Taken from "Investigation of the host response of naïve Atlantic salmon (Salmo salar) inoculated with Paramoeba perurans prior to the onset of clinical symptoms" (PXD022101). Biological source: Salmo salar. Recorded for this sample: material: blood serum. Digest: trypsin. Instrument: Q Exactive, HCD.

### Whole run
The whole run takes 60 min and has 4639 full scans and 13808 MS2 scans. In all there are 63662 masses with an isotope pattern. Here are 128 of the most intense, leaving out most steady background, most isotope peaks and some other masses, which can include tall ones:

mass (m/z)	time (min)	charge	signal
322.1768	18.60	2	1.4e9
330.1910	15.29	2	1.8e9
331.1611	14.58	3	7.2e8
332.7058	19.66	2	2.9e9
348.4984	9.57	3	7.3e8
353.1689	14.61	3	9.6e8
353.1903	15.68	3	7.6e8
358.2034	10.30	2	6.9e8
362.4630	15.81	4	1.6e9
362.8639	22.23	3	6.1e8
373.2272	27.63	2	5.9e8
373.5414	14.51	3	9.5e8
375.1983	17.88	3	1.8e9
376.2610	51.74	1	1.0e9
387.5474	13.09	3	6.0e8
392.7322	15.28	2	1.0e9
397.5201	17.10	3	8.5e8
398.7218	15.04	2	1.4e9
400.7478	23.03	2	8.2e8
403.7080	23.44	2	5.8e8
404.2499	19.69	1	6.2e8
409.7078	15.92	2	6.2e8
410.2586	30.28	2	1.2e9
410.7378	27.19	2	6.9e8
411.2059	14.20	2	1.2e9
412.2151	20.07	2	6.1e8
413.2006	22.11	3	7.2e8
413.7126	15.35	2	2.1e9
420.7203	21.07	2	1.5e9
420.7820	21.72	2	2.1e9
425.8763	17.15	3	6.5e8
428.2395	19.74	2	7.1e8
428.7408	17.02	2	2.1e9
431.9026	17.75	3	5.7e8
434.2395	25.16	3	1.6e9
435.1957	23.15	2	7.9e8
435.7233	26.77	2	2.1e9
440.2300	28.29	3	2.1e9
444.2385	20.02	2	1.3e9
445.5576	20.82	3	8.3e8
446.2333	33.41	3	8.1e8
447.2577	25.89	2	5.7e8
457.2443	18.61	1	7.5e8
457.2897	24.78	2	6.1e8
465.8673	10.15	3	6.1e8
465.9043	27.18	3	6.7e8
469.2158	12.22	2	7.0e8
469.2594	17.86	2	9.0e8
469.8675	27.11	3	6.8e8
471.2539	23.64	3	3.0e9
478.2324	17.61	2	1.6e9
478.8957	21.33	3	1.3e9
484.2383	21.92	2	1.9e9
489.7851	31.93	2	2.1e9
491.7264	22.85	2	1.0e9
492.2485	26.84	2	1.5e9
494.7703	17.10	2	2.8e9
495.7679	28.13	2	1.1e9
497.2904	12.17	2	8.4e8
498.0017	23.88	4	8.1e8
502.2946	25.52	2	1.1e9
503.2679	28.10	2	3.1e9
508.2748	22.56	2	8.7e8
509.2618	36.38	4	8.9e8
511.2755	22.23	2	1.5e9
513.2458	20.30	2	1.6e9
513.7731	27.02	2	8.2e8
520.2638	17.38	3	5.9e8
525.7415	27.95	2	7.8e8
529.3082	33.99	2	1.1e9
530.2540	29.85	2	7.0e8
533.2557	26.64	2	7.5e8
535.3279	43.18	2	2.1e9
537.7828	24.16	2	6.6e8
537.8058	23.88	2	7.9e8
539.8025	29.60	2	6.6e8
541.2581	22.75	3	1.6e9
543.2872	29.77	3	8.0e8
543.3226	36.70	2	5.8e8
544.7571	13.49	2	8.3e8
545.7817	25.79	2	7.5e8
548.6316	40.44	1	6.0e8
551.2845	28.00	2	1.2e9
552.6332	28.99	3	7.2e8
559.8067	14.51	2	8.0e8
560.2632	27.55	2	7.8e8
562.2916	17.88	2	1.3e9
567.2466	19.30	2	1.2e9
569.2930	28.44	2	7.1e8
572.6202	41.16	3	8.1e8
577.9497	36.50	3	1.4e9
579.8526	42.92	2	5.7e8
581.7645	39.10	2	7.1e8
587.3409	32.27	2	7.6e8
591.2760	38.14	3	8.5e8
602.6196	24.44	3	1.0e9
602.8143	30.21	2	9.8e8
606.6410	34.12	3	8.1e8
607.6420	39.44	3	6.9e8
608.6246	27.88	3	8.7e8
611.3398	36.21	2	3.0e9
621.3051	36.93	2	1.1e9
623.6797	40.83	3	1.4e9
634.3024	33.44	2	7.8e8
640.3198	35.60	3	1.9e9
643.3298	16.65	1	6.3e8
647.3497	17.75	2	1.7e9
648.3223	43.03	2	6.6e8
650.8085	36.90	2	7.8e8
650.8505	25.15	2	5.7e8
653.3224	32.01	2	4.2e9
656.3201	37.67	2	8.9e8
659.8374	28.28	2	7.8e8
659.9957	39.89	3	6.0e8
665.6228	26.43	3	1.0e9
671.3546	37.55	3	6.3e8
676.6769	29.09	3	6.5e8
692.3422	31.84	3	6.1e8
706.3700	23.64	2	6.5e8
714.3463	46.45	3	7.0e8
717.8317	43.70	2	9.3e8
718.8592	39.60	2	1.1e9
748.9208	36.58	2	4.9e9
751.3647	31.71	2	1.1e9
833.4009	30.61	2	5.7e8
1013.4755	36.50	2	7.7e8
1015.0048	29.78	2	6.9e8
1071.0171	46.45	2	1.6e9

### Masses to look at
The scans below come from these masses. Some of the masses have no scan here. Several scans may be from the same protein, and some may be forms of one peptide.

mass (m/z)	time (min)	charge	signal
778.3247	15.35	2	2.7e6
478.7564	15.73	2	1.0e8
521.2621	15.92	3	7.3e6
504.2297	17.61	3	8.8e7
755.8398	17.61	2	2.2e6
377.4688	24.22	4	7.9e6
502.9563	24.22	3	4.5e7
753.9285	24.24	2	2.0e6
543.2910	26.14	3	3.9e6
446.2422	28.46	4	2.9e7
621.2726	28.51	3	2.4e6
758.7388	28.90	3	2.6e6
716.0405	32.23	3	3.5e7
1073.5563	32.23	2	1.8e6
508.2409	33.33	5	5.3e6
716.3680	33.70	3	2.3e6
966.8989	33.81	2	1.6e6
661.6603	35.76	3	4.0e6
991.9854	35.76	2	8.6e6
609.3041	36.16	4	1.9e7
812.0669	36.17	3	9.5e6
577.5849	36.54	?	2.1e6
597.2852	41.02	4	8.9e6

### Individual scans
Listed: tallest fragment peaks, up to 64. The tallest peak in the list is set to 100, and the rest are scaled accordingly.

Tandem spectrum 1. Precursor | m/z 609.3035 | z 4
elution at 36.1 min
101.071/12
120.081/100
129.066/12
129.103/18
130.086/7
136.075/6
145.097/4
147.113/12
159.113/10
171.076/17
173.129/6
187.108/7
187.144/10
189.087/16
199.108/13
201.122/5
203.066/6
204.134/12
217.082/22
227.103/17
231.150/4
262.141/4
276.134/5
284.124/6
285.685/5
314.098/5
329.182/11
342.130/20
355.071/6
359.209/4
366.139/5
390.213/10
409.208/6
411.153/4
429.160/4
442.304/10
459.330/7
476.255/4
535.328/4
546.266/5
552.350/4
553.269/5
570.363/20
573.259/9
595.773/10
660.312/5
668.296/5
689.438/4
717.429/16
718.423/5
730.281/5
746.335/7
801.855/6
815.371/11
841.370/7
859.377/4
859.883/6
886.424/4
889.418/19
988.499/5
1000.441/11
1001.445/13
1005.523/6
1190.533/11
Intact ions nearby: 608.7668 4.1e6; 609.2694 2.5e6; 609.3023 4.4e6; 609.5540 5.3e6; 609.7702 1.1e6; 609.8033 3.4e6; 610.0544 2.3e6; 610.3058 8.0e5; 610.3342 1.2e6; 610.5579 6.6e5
What each peak is: y1 = 147.11 | y2 = 262.14 | y3 = 409.21 | y4 = 546.27 | y5 = 660.31 | y7 = 889.42 | y8 = 988.50 | y10 = 1190.53 | y10^2 = 595.77 | y13^2 = 746.34 | y15^2 = 859.38 | y15^3 = 573.26 | b4 = 442.30 | b5 = 570.36 | b5^2 = 285.69 | b6 = 717.43 | y1-H2O = 129.10 | y1-NH3 = 130.09 | y14-H2O^2 = 801.86 | b5-H2O = 552.35 | a6 = 689.44 | internal SV-CO = 159.11 | internal TV-CO = 173.13 | internal SV = 187.11 | internal PE-CO = 199.11 | internal TV = 201.12 | internal DS = 203.07 | internal PE = 227.10 | internal QF = 276.13 | internal TVQ = 329.18 | internal PED = 342.13 | internal PEDS = 429.16 | Q immonium = 101.07 | F immonium = 120.08 | y15^2 iso1 = 859.88
Putative IDs:
1. KITVQFPEDSVSDVTQNHFDK [99%]

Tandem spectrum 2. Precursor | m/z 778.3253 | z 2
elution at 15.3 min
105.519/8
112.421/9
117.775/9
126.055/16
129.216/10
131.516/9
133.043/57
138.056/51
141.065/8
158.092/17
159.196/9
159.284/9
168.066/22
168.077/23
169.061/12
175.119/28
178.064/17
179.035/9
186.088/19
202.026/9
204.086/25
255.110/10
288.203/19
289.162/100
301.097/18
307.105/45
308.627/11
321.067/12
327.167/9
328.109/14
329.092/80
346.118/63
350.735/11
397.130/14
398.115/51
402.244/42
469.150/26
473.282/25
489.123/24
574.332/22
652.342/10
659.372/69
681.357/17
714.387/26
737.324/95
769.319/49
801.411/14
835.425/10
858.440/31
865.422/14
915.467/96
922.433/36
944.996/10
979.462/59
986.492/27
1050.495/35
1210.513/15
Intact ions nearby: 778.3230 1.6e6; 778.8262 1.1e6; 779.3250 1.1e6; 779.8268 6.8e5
What each peak is: y1 = 175.12 | y3 = 289.16 | y4 = 402.24 | y5 = 473.28 | y6 = 574.33 | y9 = 865.42 | y10 = 922.43 | y11 = 979.46 | y12 = 1050.50 | y13 = 1210.51 | b2 = 186.09 | b3 = 346.12 | y8-CH4SO = 714.39 | y10-CH4SO = 858.44 | y11-CH4SO = 915.47 | b2-H2O = 168.08 | b2-NH3 = 169.06 | b3-H2O = 328.11 | b3-NH3 = 329.09 | b4-NH3 = 489.12 | a2 = 158.09 | precursor-H2O^2 = 769.32 | internal C[+57.0215]C[+57.0215] = 321.07 | C(cam) immonium = 133.04
Putative IDs:
1. QGC[+57.0215]C[+57.0215]AGGSGM[+15.9949]TALGGR [99%]

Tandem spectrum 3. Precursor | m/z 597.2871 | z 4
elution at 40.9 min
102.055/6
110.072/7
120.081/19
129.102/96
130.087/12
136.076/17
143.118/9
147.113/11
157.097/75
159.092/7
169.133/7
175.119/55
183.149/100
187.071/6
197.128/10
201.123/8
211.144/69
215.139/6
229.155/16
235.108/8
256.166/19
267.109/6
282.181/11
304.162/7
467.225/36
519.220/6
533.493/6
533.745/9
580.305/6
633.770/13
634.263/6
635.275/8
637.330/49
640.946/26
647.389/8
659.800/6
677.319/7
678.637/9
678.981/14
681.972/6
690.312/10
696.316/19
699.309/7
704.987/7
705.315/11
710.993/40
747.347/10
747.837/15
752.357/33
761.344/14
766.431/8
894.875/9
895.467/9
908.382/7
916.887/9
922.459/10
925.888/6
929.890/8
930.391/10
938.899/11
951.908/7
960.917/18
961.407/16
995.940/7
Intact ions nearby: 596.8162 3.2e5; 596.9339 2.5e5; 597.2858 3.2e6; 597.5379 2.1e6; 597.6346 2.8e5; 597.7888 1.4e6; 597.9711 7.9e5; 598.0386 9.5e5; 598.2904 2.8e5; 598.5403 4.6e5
What each peak is: none
Putative IDs: unassigned

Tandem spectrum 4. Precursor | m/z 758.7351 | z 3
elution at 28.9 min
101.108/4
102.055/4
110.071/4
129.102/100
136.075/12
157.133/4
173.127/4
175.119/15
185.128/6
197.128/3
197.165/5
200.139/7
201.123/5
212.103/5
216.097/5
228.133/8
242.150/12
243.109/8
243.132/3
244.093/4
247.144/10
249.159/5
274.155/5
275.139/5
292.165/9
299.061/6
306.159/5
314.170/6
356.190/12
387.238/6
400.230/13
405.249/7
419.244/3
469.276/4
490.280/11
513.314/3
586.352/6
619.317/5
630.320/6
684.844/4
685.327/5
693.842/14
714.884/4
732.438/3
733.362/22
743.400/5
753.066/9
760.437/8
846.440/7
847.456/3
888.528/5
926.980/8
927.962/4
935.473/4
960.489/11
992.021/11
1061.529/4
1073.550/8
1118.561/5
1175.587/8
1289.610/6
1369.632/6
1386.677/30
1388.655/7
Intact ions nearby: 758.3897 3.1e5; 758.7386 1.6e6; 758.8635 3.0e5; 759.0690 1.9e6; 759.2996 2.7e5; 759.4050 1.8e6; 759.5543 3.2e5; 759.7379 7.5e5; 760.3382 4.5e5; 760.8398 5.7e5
What each peak is: y1 = 175.12 | y2 = 306.16 | y3 = 419.24 | y4 = 490.28 | y5 = 619.32 | y6 = 733.36 | y7 = 846.44 | y8 = 960.49 | y9 = 1061.53 | y10 = 1118.56 | y11 = 1175.59 | y12 = 1289.61 | y13 = 1386.68 | y13^2 = 693.84 | y17^2 = 935.47 | y18^2 = 992.02 | y19^2 = 1073.55 | b2 = 292.17 | b3 = 405.25 | b6 = 760.44 | b7 = 888.53 | b13^2 = 714.88 | y13-NH3 = 1369.63 | y13-H2O^2 = 684.84 | y13-NH3^2 = 685.33 | y17-NH3^2 = 926.98 | b2-H2O = 274.16 | b2-NH3 = 275.14 | b3-H2O = 387.24 | b5-NH3 = 630.32 | b6-NH3 = 743.40 | a1 = 101.11 | a6 = 732.44 | precursor-NH3^3 = 753.07 | internal AL-CO = 157.13 | internal AL = 185.13 | internal NI-CO = 200.14 | internal PN = 212.10 | internal TN = 216.10 | internal NI = 228.13 | internal IQ = 242.15 | internal QN = 243.11 | internal NE = 244.09 | internal EAL = 314.17 | internal IQN = 356.19 | internal IQNI = 469.28 | E immonium = 102.06 | Y immonium = 136.08
Putative IDs:
1. KYIQNIKPNGGTNINEALMR [99%]

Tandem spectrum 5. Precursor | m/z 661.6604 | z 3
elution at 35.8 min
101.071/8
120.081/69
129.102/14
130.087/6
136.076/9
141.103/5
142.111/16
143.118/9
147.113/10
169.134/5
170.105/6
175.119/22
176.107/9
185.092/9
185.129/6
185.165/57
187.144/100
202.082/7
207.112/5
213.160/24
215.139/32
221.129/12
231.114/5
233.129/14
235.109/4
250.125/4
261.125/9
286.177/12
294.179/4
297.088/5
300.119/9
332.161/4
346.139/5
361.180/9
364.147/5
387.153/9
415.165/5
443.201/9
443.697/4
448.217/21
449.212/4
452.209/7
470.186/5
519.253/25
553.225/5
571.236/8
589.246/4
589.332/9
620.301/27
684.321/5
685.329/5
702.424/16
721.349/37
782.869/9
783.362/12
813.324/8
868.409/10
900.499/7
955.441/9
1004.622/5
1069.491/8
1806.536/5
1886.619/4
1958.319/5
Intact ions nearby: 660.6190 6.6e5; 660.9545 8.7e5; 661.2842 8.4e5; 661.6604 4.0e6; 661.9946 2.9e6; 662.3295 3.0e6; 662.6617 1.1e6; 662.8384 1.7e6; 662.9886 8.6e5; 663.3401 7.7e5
What each peak is: y1 = 175.12 | y3 = 361.18 | y4 = 448.22 | y5 = 519.25 | y6 = 620.30 | y7 = 721.35 | y9 = 955.44 | y10 = 1069.49 | b2 = 213.16 | y13-NH3^2 = 684.32 | a2 = 185.17 | internal PSD = 300.12 | internal PSDS = 387.15 | internal PSDSTT = 589.25 | F immonium = 120.08
Putative IDs:
1. VLPSDSTTLNSFTTASADR [99%]

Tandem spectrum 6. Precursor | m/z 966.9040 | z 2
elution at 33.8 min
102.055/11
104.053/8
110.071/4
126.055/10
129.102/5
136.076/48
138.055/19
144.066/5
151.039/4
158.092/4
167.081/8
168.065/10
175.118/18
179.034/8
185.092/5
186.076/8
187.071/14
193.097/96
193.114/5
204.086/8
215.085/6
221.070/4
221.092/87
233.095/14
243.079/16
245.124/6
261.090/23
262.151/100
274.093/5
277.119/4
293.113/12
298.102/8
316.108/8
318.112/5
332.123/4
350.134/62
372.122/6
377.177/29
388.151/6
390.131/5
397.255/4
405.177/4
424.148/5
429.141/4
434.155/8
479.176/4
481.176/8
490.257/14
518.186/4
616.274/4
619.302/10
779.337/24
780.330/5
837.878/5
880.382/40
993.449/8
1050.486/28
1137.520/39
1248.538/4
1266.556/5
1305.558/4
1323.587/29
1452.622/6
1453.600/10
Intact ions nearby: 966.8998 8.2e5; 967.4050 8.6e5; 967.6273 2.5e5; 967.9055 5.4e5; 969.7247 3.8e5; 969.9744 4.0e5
What each peak is: y1 = 175.12 | y2 = 262.15 | y3 = 377.18 | y4 = 490.26 | y5 = 619.30 | y6 = 779.34 | y7 = 880.38 | y9 = 1050.49 | y10 = 1137.52 | y11 = 1266.56 | y12 = 1323.59 | y13 = 1452.62 | b2 = 221.09 | b3 = 350.13 | b4 = 481.18 | y1-NH3 = 158.09 | y2-NH3 = 245.12 | b3-H2O = 332.12 | a2 = 193.10 | internal EG = 187.07 | internal EM-CO = 233.10 | internal EM-H2O = 243.08 | internal EM = 261.09 | internal YE = 293.11 | internal MEG = 318.11 | internal EME-H2O = 372.12 | internal EME = 390.13 | E immonium = 102.06 | M immonium = 104.05 | Y immonium = 136.08
Putative IDs:
1. GYEMEGESGLTC[+57.0215]EIDSR [99%]

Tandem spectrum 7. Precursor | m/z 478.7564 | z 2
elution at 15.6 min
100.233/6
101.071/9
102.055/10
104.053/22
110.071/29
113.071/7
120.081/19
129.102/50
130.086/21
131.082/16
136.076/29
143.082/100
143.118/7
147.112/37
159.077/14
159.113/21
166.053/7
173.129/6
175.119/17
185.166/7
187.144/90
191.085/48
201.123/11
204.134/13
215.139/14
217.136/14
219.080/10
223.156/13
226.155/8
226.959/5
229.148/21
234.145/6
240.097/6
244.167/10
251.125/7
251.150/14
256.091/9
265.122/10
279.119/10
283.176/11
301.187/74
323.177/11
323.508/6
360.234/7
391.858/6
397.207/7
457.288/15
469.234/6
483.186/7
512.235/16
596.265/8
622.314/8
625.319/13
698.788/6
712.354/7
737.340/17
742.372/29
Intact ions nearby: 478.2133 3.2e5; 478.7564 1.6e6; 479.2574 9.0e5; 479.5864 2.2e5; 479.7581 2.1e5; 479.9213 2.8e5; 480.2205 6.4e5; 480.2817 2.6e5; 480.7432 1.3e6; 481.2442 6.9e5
What each peak is: y1 = 147.11 | y2 = 204.13 | y3 = 301.19 | y8 = 742.37 | b2 = 215.14 | y1-H2O = 129.10 | y1-NH3 = 130.09 | y3-H2O = 283.18 | a2 = 187.14
Putative IDs:
1. TLADASPPGK [50%]

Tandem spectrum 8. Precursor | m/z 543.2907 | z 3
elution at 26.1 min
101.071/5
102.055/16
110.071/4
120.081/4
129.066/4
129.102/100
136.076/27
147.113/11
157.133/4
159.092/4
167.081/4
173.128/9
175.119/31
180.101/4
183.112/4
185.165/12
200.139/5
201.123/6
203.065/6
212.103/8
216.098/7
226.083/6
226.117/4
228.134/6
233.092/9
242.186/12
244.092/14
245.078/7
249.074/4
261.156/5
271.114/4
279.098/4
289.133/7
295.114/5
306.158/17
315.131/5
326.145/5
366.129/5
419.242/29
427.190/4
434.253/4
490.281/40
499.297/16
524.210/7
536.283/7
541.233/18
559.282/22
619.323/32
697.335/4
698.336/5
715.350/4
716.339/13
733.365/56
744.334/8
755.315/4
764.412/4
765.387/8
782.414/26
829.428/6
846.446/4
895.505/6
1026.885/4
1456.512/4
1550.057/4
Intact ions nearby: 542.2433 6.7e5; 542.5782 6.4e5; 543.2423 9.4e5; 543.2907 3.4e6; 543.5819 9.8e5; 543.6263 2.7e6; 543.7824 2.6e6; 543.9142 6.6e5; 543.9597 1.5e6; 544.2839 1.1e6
Against scan 4, this peptide measures about 646.33 Da lighter. Recurring here: that scan's y1, y2, y3, y4, y5, y6 and y7.
What each peak is: y1 = 175.12 | y2 = 306.16 | y3 = 419.24 | y4 = 490.28 | y5 = 619.32 | y6 = 733.37 | y7 = 846.45 | b2 = 242.19 | b8 = 782.41 | b9 = 895.51 | y2-NH3 = 289.13 | y6-H2O = 715.35 | y6-NH3 = 716.34 | y7-NH3 = 829.43 | b8-NH3 = 765.39 | internal NI-CO = 200.14 | internal PN = 212.10 | internal TN = 216.10 | internal NE-H2O = 226.08 | internal NI = 228.13 | internal NE = 244.09 | internal NEA = 315.13 | internal PNGG = 326.15 | internal PNGGT = 427.19 | internal PNGGTN = 541.23 | E immonium = 102.06
Putative IDs:
1. IKPNGGTNINEALMR [98%]

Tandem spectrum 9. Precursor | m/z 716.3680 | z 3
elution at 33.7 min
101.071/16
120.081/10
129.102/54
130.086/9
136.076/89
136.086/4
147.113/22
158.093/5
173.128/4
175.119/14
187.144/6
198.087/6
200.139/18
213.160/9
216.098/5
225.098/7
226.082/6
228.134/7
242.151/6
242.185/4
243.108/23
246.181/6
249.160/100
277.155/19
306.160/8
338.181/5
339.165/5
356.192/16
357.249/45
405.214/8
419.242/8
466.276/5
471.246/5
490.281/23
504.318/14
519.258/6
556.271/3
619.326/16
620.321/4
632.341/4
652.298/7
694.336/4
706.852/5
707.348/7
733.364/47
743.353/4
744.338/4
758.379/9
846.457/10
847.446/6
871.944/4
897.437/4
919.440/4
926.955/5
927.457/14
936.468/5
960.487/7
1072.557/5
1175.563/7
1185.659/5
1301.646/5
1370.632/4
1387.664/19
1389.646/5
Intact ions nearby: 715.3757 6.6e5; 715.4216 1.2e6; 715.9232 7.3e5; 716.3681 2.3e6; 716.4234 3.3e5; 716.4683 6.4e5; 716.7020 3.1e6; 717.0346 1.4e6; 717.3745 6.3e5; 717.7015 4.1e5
Relative to scan 4, the neutral mass is about 127.10 Da lighter. The peaks in common include scan 4's y1, y2, y3, y4, y5, y6, y7 and y8.
What each peak is: y1 = 175.12 | y2 = 306.16 | y3 = 419.24 | y4 = 490.28 | y5 = 619.33 | y6 = 733.36 | y7 = 846.46 | y8 = 960.49 | y13 = 1387.66 | y13^2 = 694.34 | y14^2 = 758.38 | y16^2 = 871.94 | b2 = 277.16 | b3 = 405.21 | b4 = 519.26 | b5 = 632.34 | b12 = 1301.65 | y1-NH3 = 158.09 | y13-NH3 = 1370.63 | y17-NH3^2 = 927.46 | a2 = 249.16 | internal TN-H2O = 198.09 | internal NI-CO = 200.14 | internal TN = 216.10 | internal NI = 228.13 | internal IQ = 242.15 | internal IK = 242.19 | internal QN = 243.11 | internal IQN = 356.19 | Q immonium = 101.07 | Y immonium = 136.08
Putative IDs:
1. YIQNIKPN[+0.9840]GGTNINEALMR [90%]

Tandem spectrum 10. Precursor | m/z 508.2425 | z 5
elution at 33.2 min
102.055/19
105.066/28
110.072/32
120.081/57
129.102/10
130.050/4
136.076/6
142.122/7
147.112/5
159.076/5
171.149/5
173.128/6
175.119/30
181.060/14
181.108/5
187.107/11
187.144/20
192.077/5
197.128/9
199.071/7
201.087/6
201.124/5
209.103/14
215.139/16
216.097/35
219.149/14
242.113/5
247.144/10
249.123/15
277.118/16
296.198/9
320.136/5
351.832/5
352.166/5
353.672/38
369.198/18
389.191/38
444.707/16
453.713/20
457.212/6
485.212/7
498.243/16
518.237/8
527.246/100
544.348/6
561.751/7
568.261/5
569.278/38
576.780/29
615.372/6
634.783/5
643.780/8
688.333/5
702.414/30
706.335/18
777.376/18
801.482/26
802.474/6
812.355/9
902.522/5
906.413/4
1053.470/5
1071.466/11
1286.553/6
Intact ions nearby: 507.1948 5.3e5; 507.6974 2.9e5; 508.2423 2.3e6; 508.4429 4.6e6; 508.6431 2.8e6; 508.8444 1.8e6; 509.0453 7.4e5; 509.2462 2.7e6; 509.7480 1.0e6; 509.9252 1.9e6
What each peak is: y1 = 175.12 | y3 = 369.20 | y4 = 498.24 | y5 = 569.28 | y6 = 706.34 | y6^2 = 353.67 | y7 = 777.38 | y7^2 = 389.19 | y8 = 906.41 | y8^2 = 453.71 | y9 = 1053.47 | y9^2 = 527.25 | y9^3 = 351.83 | y10^2 = 576.78 | y18^3 = 688.33 | b2 = 216.10 | b12 = 1286.55 | b12^2 = 643.78 | y8-H2O^2 = 444.71 | y9-H2O^2 = 518.24 | y10-NH3^2 = 568.26 | b2-NH3 = 199.07 | b12-H2O^2 = 634.78 | internal GT = 159.08 | internal AH-CO = 181.11 | internal AE = 201.09 | internal AH = 209.10 | internal VF-CO = 219.15 | internal VF = 247.14 | internal FE-CO = 249.12 | internal FE = 277.12 | internal FEAH = 485.21 | E immonium = 102.06 | H immonium = 110.07 | F immonium = 120.08 | y9^3 iso1 = 352.17
Putative IDs:
1. SQGTTPFHETAEVVFEAHAEGHR [99%]

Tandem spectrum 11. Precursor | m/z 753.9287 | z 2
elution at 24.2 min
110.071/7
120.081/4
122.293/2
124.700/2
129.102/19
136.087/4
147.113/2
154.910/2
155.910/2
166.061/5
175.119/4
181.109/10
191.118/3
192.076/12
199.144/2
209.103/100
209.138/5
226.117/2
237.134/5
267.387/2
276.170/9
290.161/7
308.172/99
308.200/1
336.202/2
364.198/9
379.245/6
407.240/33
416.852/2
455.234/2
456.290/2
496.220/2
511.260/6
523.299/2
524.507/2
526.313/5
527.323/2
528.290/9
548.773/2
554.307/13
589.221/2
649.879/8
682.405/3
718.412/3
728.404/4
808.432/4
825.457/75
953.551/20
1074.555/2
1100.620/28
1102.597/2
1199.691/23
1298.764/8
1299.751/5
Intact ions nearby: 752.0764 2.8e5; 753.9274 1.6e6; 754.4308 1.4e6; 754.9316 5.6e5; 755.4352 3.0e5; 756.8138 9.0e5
What each peak is: y1 = 175.12 | y4 = 528.29 | y6 = 728.40 | y7 = 825.46 | y8 = 953.55 | y9 = 1100.62 | y10 = 1199.69 | y11 = 1298.76 | y11^2 = 649.88 | y12^2 = 718.41 | b2 = 209.10 | b3 = 308.17 | b4 = 407.24 | b5 = 554.31 | b6 = 682.41 | y4-NH3 = 511.26 | y7-NH3 = 808.43 | b3-H2O = 290.16 | a2 = 181.11 | a4 = 379.25 | a5 = 526.31 | internal VV = 199.14 | internal HV-CO = 209.14 | internal PQ = 226.12 | internal HV = 237.13 | internal FK = 276.17 | internal HVV = 336.20 | H immonium = 110.07 | F immonium = 120.08
Putative IDs:
1. AHVVFKPSLPQQR [99%]

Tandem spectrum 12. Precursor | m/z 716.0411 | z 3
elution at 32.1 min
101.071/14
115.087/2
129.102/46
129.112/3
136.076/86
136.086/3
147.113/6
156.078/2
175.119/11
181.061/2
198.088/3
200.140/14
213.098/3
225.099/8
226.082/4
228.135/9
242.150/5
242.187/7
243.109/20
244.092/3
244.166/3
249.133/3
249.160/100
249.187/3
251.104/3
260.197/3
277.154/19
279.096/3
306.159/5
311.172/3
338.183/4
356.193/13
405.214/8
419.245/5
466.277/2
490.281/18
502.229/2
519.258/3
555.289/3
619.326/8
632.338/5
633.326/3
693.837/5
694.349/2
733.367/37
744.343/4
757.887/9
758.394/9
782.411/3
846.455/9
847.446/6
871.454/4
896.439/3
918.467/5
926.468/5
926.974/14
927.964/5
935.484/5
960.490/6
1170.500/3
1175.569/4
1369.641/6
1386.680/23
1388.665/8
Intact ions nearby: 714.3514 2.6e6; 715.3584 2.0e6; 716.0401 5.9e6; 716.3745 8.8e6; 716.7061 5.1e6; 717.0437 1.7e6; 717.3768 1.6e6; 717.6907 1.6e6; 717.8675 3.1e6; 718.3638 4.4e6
Compared with scan 9, the neutral mass is about 0.98 Da lighter. The peaks in common include scan 9's y1, y2, y3, y4, y5, y6, y7 and y8. Shifted by that mass, divided by the ion's charge: that scan's y13 to 1386.68, y13^2 to 693.84, y14^2 to 757.89, y16^2 to 871.45.
What each peak is: y1 = 175.12 | y2 = 306.16 | y3 = 419.25 | y4 = 490.28 | y5 = 619.33 | y6 = 733.37 | y7 = 846.46 | y8 = 960.49 | y13 = 1386.68 | y13^2 = 693.84 | y14^2 = 757.89 | y16^2 = 871.45 | y17^2 = 935.48 | b2 = 277.15 | b3 = 405.21 | b4 = 519.26 | b5 = 632.34 | y13-NH3 = 1369.64 | y17-H2O^2 = 926.47 | y17-NH3^2 = 926.97 | b4-NH3 = 502.23 | a2 = 249.16 | internal NI-CO = 200.14 | internal NE-H2O = 226.08 | internal NI = 228.14 | internal IQ = 242.15 | internal IK = 242.19 | internal QN = 243.11 | internal NE = 244.09 | internal IQN = 356.19 | Q immonium = 101.07 | R immonium = 129.11 | Y immonium = 136.08 | y14^2 iso1 = 758.39
Putative IDs:
1. YIQNIKPNGGTNINEALMR [99%]

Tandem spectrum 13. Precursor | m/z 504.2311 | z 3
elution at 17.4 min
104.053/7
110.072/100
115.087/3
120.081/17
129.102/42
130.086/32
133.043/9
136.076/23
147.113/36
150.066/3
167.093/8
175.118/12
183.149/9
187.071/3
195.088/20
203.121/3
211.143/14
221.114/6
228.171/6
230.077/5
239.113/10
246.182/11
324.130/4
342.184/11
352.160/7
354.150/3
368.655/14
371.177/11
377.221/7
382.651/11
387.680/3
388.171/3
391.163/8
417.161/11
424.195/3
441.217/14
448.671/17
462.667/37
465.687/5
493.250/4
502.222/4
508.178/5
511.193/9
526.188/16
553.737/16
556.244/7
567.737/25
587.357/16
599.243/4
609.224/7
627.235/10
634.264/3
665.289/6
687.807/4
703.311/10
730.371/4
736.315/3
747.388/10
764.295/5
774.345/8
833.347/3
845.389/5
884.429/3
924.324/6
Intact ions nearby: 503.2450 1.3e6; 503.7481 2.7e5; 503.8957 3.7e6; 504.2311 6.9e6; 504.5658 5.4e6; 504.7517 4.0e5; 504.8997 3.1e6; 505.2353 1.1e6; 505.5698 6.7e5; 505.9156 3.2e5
What each peak is: y1 = 147.11 | y2 = 246.18 | y3 = 377.22 | y5 = 587.36 | y6 = 747.39 | y8^2 = 493.25 | b2 = 195.09 | b3 = 324.13 | b5 = 526.19 | b6 = 627.24 | b7 = 764.30 | b7^2 = 382.65 | b8 = 924.32 | b8^2 = 462.67 | b9^2 = 511.19 | b10^2 = 567.74 | y1-H2O = 129.10 | y1-NH3 = 130.09 | y2-H2O = 228.17 | b5-H2O = 508.18 | b6-H2O = 609.22 | a2 = 167.09 | a6 = 599.24 | internal PL-CO = 183.15 | internal GE = 187.07 | internal PL = 211.14 | internal TH = 239.11 | internal PLM = 342.18 | internal C[+57.0215]PL = 371.18 | M immonium = 104.05 | H immonium = 110.07 | C(cam) immonium = 133.04
Putative IDs:
1. HGESDTHC[+57.0215]PLMVK [99%]

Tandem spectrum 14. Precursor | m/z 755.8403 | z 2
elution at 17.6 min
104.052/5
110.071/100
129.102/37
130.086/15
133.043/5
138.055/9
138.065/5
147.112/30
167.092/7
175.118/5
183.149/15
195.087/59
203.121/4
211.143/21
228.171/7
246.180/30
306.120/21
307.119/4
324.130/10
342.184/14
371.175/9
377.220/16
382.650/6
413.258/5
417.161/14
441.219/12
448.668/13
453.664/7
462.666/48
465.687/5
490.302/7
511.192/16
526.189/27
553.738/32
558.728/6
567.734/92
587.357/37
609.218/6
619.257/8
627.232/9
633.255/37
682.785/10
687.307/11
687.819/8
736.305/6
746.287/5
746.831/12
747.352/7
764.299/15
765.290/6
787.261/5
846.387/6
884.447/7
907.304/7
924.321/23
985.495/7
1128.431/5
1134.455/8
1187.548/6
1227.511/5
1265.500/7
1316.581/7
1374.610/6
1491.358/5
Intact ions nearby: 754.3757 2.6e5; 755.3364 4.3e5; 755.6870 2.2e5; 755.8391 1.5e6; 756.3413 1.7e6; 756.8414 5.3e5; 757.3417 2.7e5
The same neutral mass as scan 13, in a different charge state and at about the same time. The peaks in common include scan 13's b8, b8^2, b9^2, b10^2, y1, y2, y3 and y5.
What each peak is: y1 = 147.11 | y2 = 246.18 | y3 = 377.22 | y4 = 490.30 | y5 = 587.36 | y7 = 884.45 | y8 = 985.50 | y10 = 1187.55 | y11 = 1316.58 | y12^2 = 687.31 | b2 = 195.09 | b3 = 324.13 | b5 = 526.19 | b6 = 627.23 | b7 = 764.30 | b7^2 = 382.65 | b8 = 924.32 | b8^2 = 462.67 | b9^2 = 511.19 | b10 = 1134.46 | b10^2 = 567.73 | b11 = 1265.50 | b11^2 = 633.26 | b12^2 = 682.79 | y1-H2O = 129.10 | y1-NH3 = 130.09 | y2-H2O = 228.17 | b3-H2O = 306.12 | b6-H2O = 609.22 | b7-H2O = 746.29 | b8-H2O^2 = 453.66 | b10-H2O^2 = 558.73 | a2 = 167.09 | precursor-H2O^2 = 746.83 | internal PL-CO = 183.15 | internal PL = 211.14 | internal PLM = 342.18 | internal C[+57.0215]PL = 371.18 | M immonium = 104.05 | H immonium = 110.07 | C(cam) immonium = 133.04
Putative IDs:
1. HGESDTHC[+57.0215]PLMVK [99%]

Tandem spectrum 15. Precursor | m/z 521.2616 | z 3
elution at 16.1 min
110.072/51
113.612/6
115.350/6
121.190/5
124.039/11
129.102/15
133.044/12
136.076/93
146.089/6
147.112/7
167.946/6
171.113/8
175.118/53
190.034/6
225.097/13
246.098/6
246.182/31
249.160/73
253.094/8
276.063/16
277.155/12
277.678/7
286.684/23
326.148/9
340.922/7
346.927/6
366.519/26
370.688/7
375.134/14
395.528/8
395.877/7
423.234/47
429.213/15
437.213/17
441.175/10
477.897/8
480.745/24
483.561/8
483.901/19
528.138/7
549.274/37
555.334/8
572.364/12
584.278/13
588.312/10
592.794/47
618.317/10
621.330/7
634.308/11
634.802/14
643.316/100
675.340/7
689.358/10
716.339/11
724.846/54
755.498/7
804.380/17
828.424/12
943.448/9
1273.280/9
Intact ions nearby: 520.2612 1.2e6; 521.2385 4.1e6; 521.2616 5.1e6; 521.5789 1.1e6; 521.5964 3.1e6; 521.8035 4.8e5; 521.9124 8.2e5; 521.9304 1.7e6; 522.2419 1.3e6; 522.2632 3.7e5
What each peak is: y1 = 175.12 | y4 = 572.36 | y4^2 = 286.68 | y7^2 = 423.23 | y8^2 = 480.75 | y9^2 = 549.27 | y10^2 = 592.79 | y10^3 = 395.53 | y11^2 = 643.32 | y11^3 = 429.21 | y12^2 = 724.85 | b2 = 277.16 | y4-NH3 = 555.33 | y7-NH3 = 828.42 | y8-NH3 = 943.45 | y11-H2O^2 = 634.31 | y11-NH3^2 = 634.80 | y12-NH3^2 = 716.34 | b5-H2O = 584.28 | a2 = 249.16 | internal SH = 225.10 | internal HD = 253.09 | internal TSH = 326.15 | internal TSHD = 441.18 | H immonium = 110.07 | Y immonium = 136.08
Putative IDs:
1. IYTSHDASDQIRR [99%]

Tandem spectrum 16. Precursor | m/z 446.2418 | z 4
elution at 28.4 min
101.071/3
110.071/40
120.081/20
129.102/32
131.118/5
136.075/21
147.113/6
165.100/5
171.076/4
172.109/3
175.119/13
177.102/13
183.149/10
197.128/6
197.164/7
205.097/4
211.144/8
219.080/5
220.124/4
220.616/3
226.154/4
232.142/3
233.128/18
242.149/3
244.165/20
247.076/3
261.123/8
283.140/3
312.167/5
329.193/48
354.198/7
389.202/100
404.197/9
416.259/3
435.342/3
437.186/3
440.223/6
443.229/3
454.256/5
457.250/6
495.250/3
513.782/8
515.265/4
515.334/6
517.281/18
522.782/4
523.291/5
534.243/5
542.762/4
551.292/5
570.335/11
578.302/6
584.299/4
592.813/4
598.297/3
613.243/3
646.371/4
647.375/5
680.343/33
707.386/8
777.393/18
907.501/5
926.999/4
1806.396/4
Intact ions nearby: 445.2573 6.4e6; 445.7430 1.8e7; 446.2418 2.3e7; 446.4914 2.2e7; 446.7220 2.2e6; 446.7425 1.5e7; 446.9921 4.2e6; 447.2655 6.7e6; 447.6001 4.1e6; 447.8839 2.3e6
What each peak is: y1 = 175.12 | y2 = 232.14 | y3 = 329.19 | y3^2 = 165.10 | y4 = 457.25 | y5 = 570.34 | y6 = 707.39 | y6^2 = 354.20 | y8 = 907.50 | y8^2 = 454.26 | y9^2 = 522.78 | y12^3 = 495.25 | y3-NH3 = 312.17 | y4-NH3 = 440.22 | y4-NH3^2 = 220.62 | y9-H2O^2 = 513.78 | y10-H2O^2 = 578.30 | b10-NH3^2 = 598.30 | internal QPG = 283.14 | Q immonium = 101.07 | H immonium = 110.07 | F immonium = 120.08 | Y immonium = 136.08
Putative IDs:
1. KLGFYEHSLHLQPGR [99%]
Apparently also in the isolation window: LPYLC[+57.0215]PK [z=2] - y1 = 147.11 | b2 = 211.14 | y2 = 244.17 | y3 = 404.20 | y4 = 517.28 | y5 = 680.34 | y6 = 777.39

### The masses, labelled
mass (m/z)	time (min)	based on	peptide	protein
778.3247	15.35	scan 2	QGC[+57.0215]C[+57.0215]AGGSGM[+15.9949]TALGGR	Inter-alpha-trypsin inhibitor heavy chain H2 (A0A1S3N022)
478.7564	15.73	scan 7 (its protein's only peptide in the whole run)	TLADASPPGK (uncertain)	nacad, if the peptide is right (rests on one peptide)
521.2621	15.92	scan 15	IYTSHDASDQIRR	Inter-alpha-trypsin inhibitor heavy chain H2 (A0A1S3N022)
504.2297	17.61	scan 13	HGESDTHC[+57.0215]PLMVK	ttr
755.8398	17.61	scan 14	HGESDTHC[+57.0215]PLMVK	ttr
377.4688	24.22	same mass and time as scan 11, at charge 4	AHVVFKPSLPQQR	Inter-alpha-trypsin inhibitor heavy chain H2 (A0A1S3N022)
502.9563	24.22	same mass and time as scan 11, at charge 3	AHVVFKPSLPQQR	Inter-alpha-trypsin inhibitor heavy chain H2 (A0A1S3N022)
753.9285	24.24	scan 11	AHVVFKPSLPQQR	Inter-alpha-trypsin inhibitor heavy chain H2 (A0A1S3N022)
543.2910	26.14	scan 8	IKPNGGTNINEALMR	Inter-alpha-trypsin inhibitor heavy chain H2 (A0A1S3N022)
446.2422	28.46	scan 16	KLGFYEHSLHLQPGR	Inter-alpha-trypsin inhibitor heavy chain H2 (A0A1S3N022)
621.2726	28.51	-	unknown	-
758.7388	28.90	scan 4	KYIQNIKPNGGTNINEALMR	Inter-alpha-trypsin inhibitor heavy chain H2 (A0A1S3N022)
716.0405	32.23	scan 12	YIQNIKPNGGTNINEALMR	Inter-alpha-trypsin inhibitor heavy chain H2 (A0A1S3N022)
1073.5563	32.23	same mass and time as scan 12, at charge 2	YIQNIKPNGGTNINEALMR	Inter-alpha-trypsin inhibitor heavy chain H2 (A0A1S3N022)
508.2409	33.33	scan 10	SQGTTPFHETAEVVFEAHAEGHR	ttr
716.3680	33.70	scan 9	YIQNIKPN[+0.9840]GGTNINEALMR	Inter-alpha-trypsin inhibitor heavy chain H2 (A0A1S3N022)
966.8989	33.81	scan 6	GYEMEGESGLTC[+57.0215]EIDSR	C4b-binding protein alpha chain-like isoform X1 (A0ABM3FA09)
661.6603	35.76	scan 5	VLPSDSTTLNSFTTASADR	Inter-alpha-trypsin inhibitor heavy chain H2 (A0A1S3N022)
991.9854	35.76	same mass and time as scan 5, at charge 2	VLPSDSTTLNSFTTASADR	Inter-alpha-trypsin inhibitor heavy chain H2 (A0A1S3N022)
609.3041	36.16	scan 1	KITVQFPEDSVSDVTQNHFDK	Inter-alpha-trypsin inhibitor heavy chain H2 (A0A1S3N022)
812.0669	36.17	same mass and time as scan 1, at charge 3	KITVQFPEDSVSDVTQNHFDK	Inter-alpha-trypsin inhibitor heavy chain H2 (A0A1S3N022)
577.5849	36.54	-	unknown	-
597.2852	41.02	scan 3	unknown	-

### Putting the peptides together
- Scans 1, 2, 4, 5, 8, 9, 11, 12, 15 and 16: 9 peptides of Inter-alpha-trypsin inhibitor heavy chain H2 (LOC106576198, A0A1S3N022). These scans cover residues 181-195, 238-250, 366-385, 467-479, 491-511, 524-542 and 640-655 of its 939 residues.
- Scans 10, 13 and 14: 2 peptides of Transthyretin (ttr, A0A1S3KJI0). These scans cover residues 25-37 and 103-125 of its 149 residues.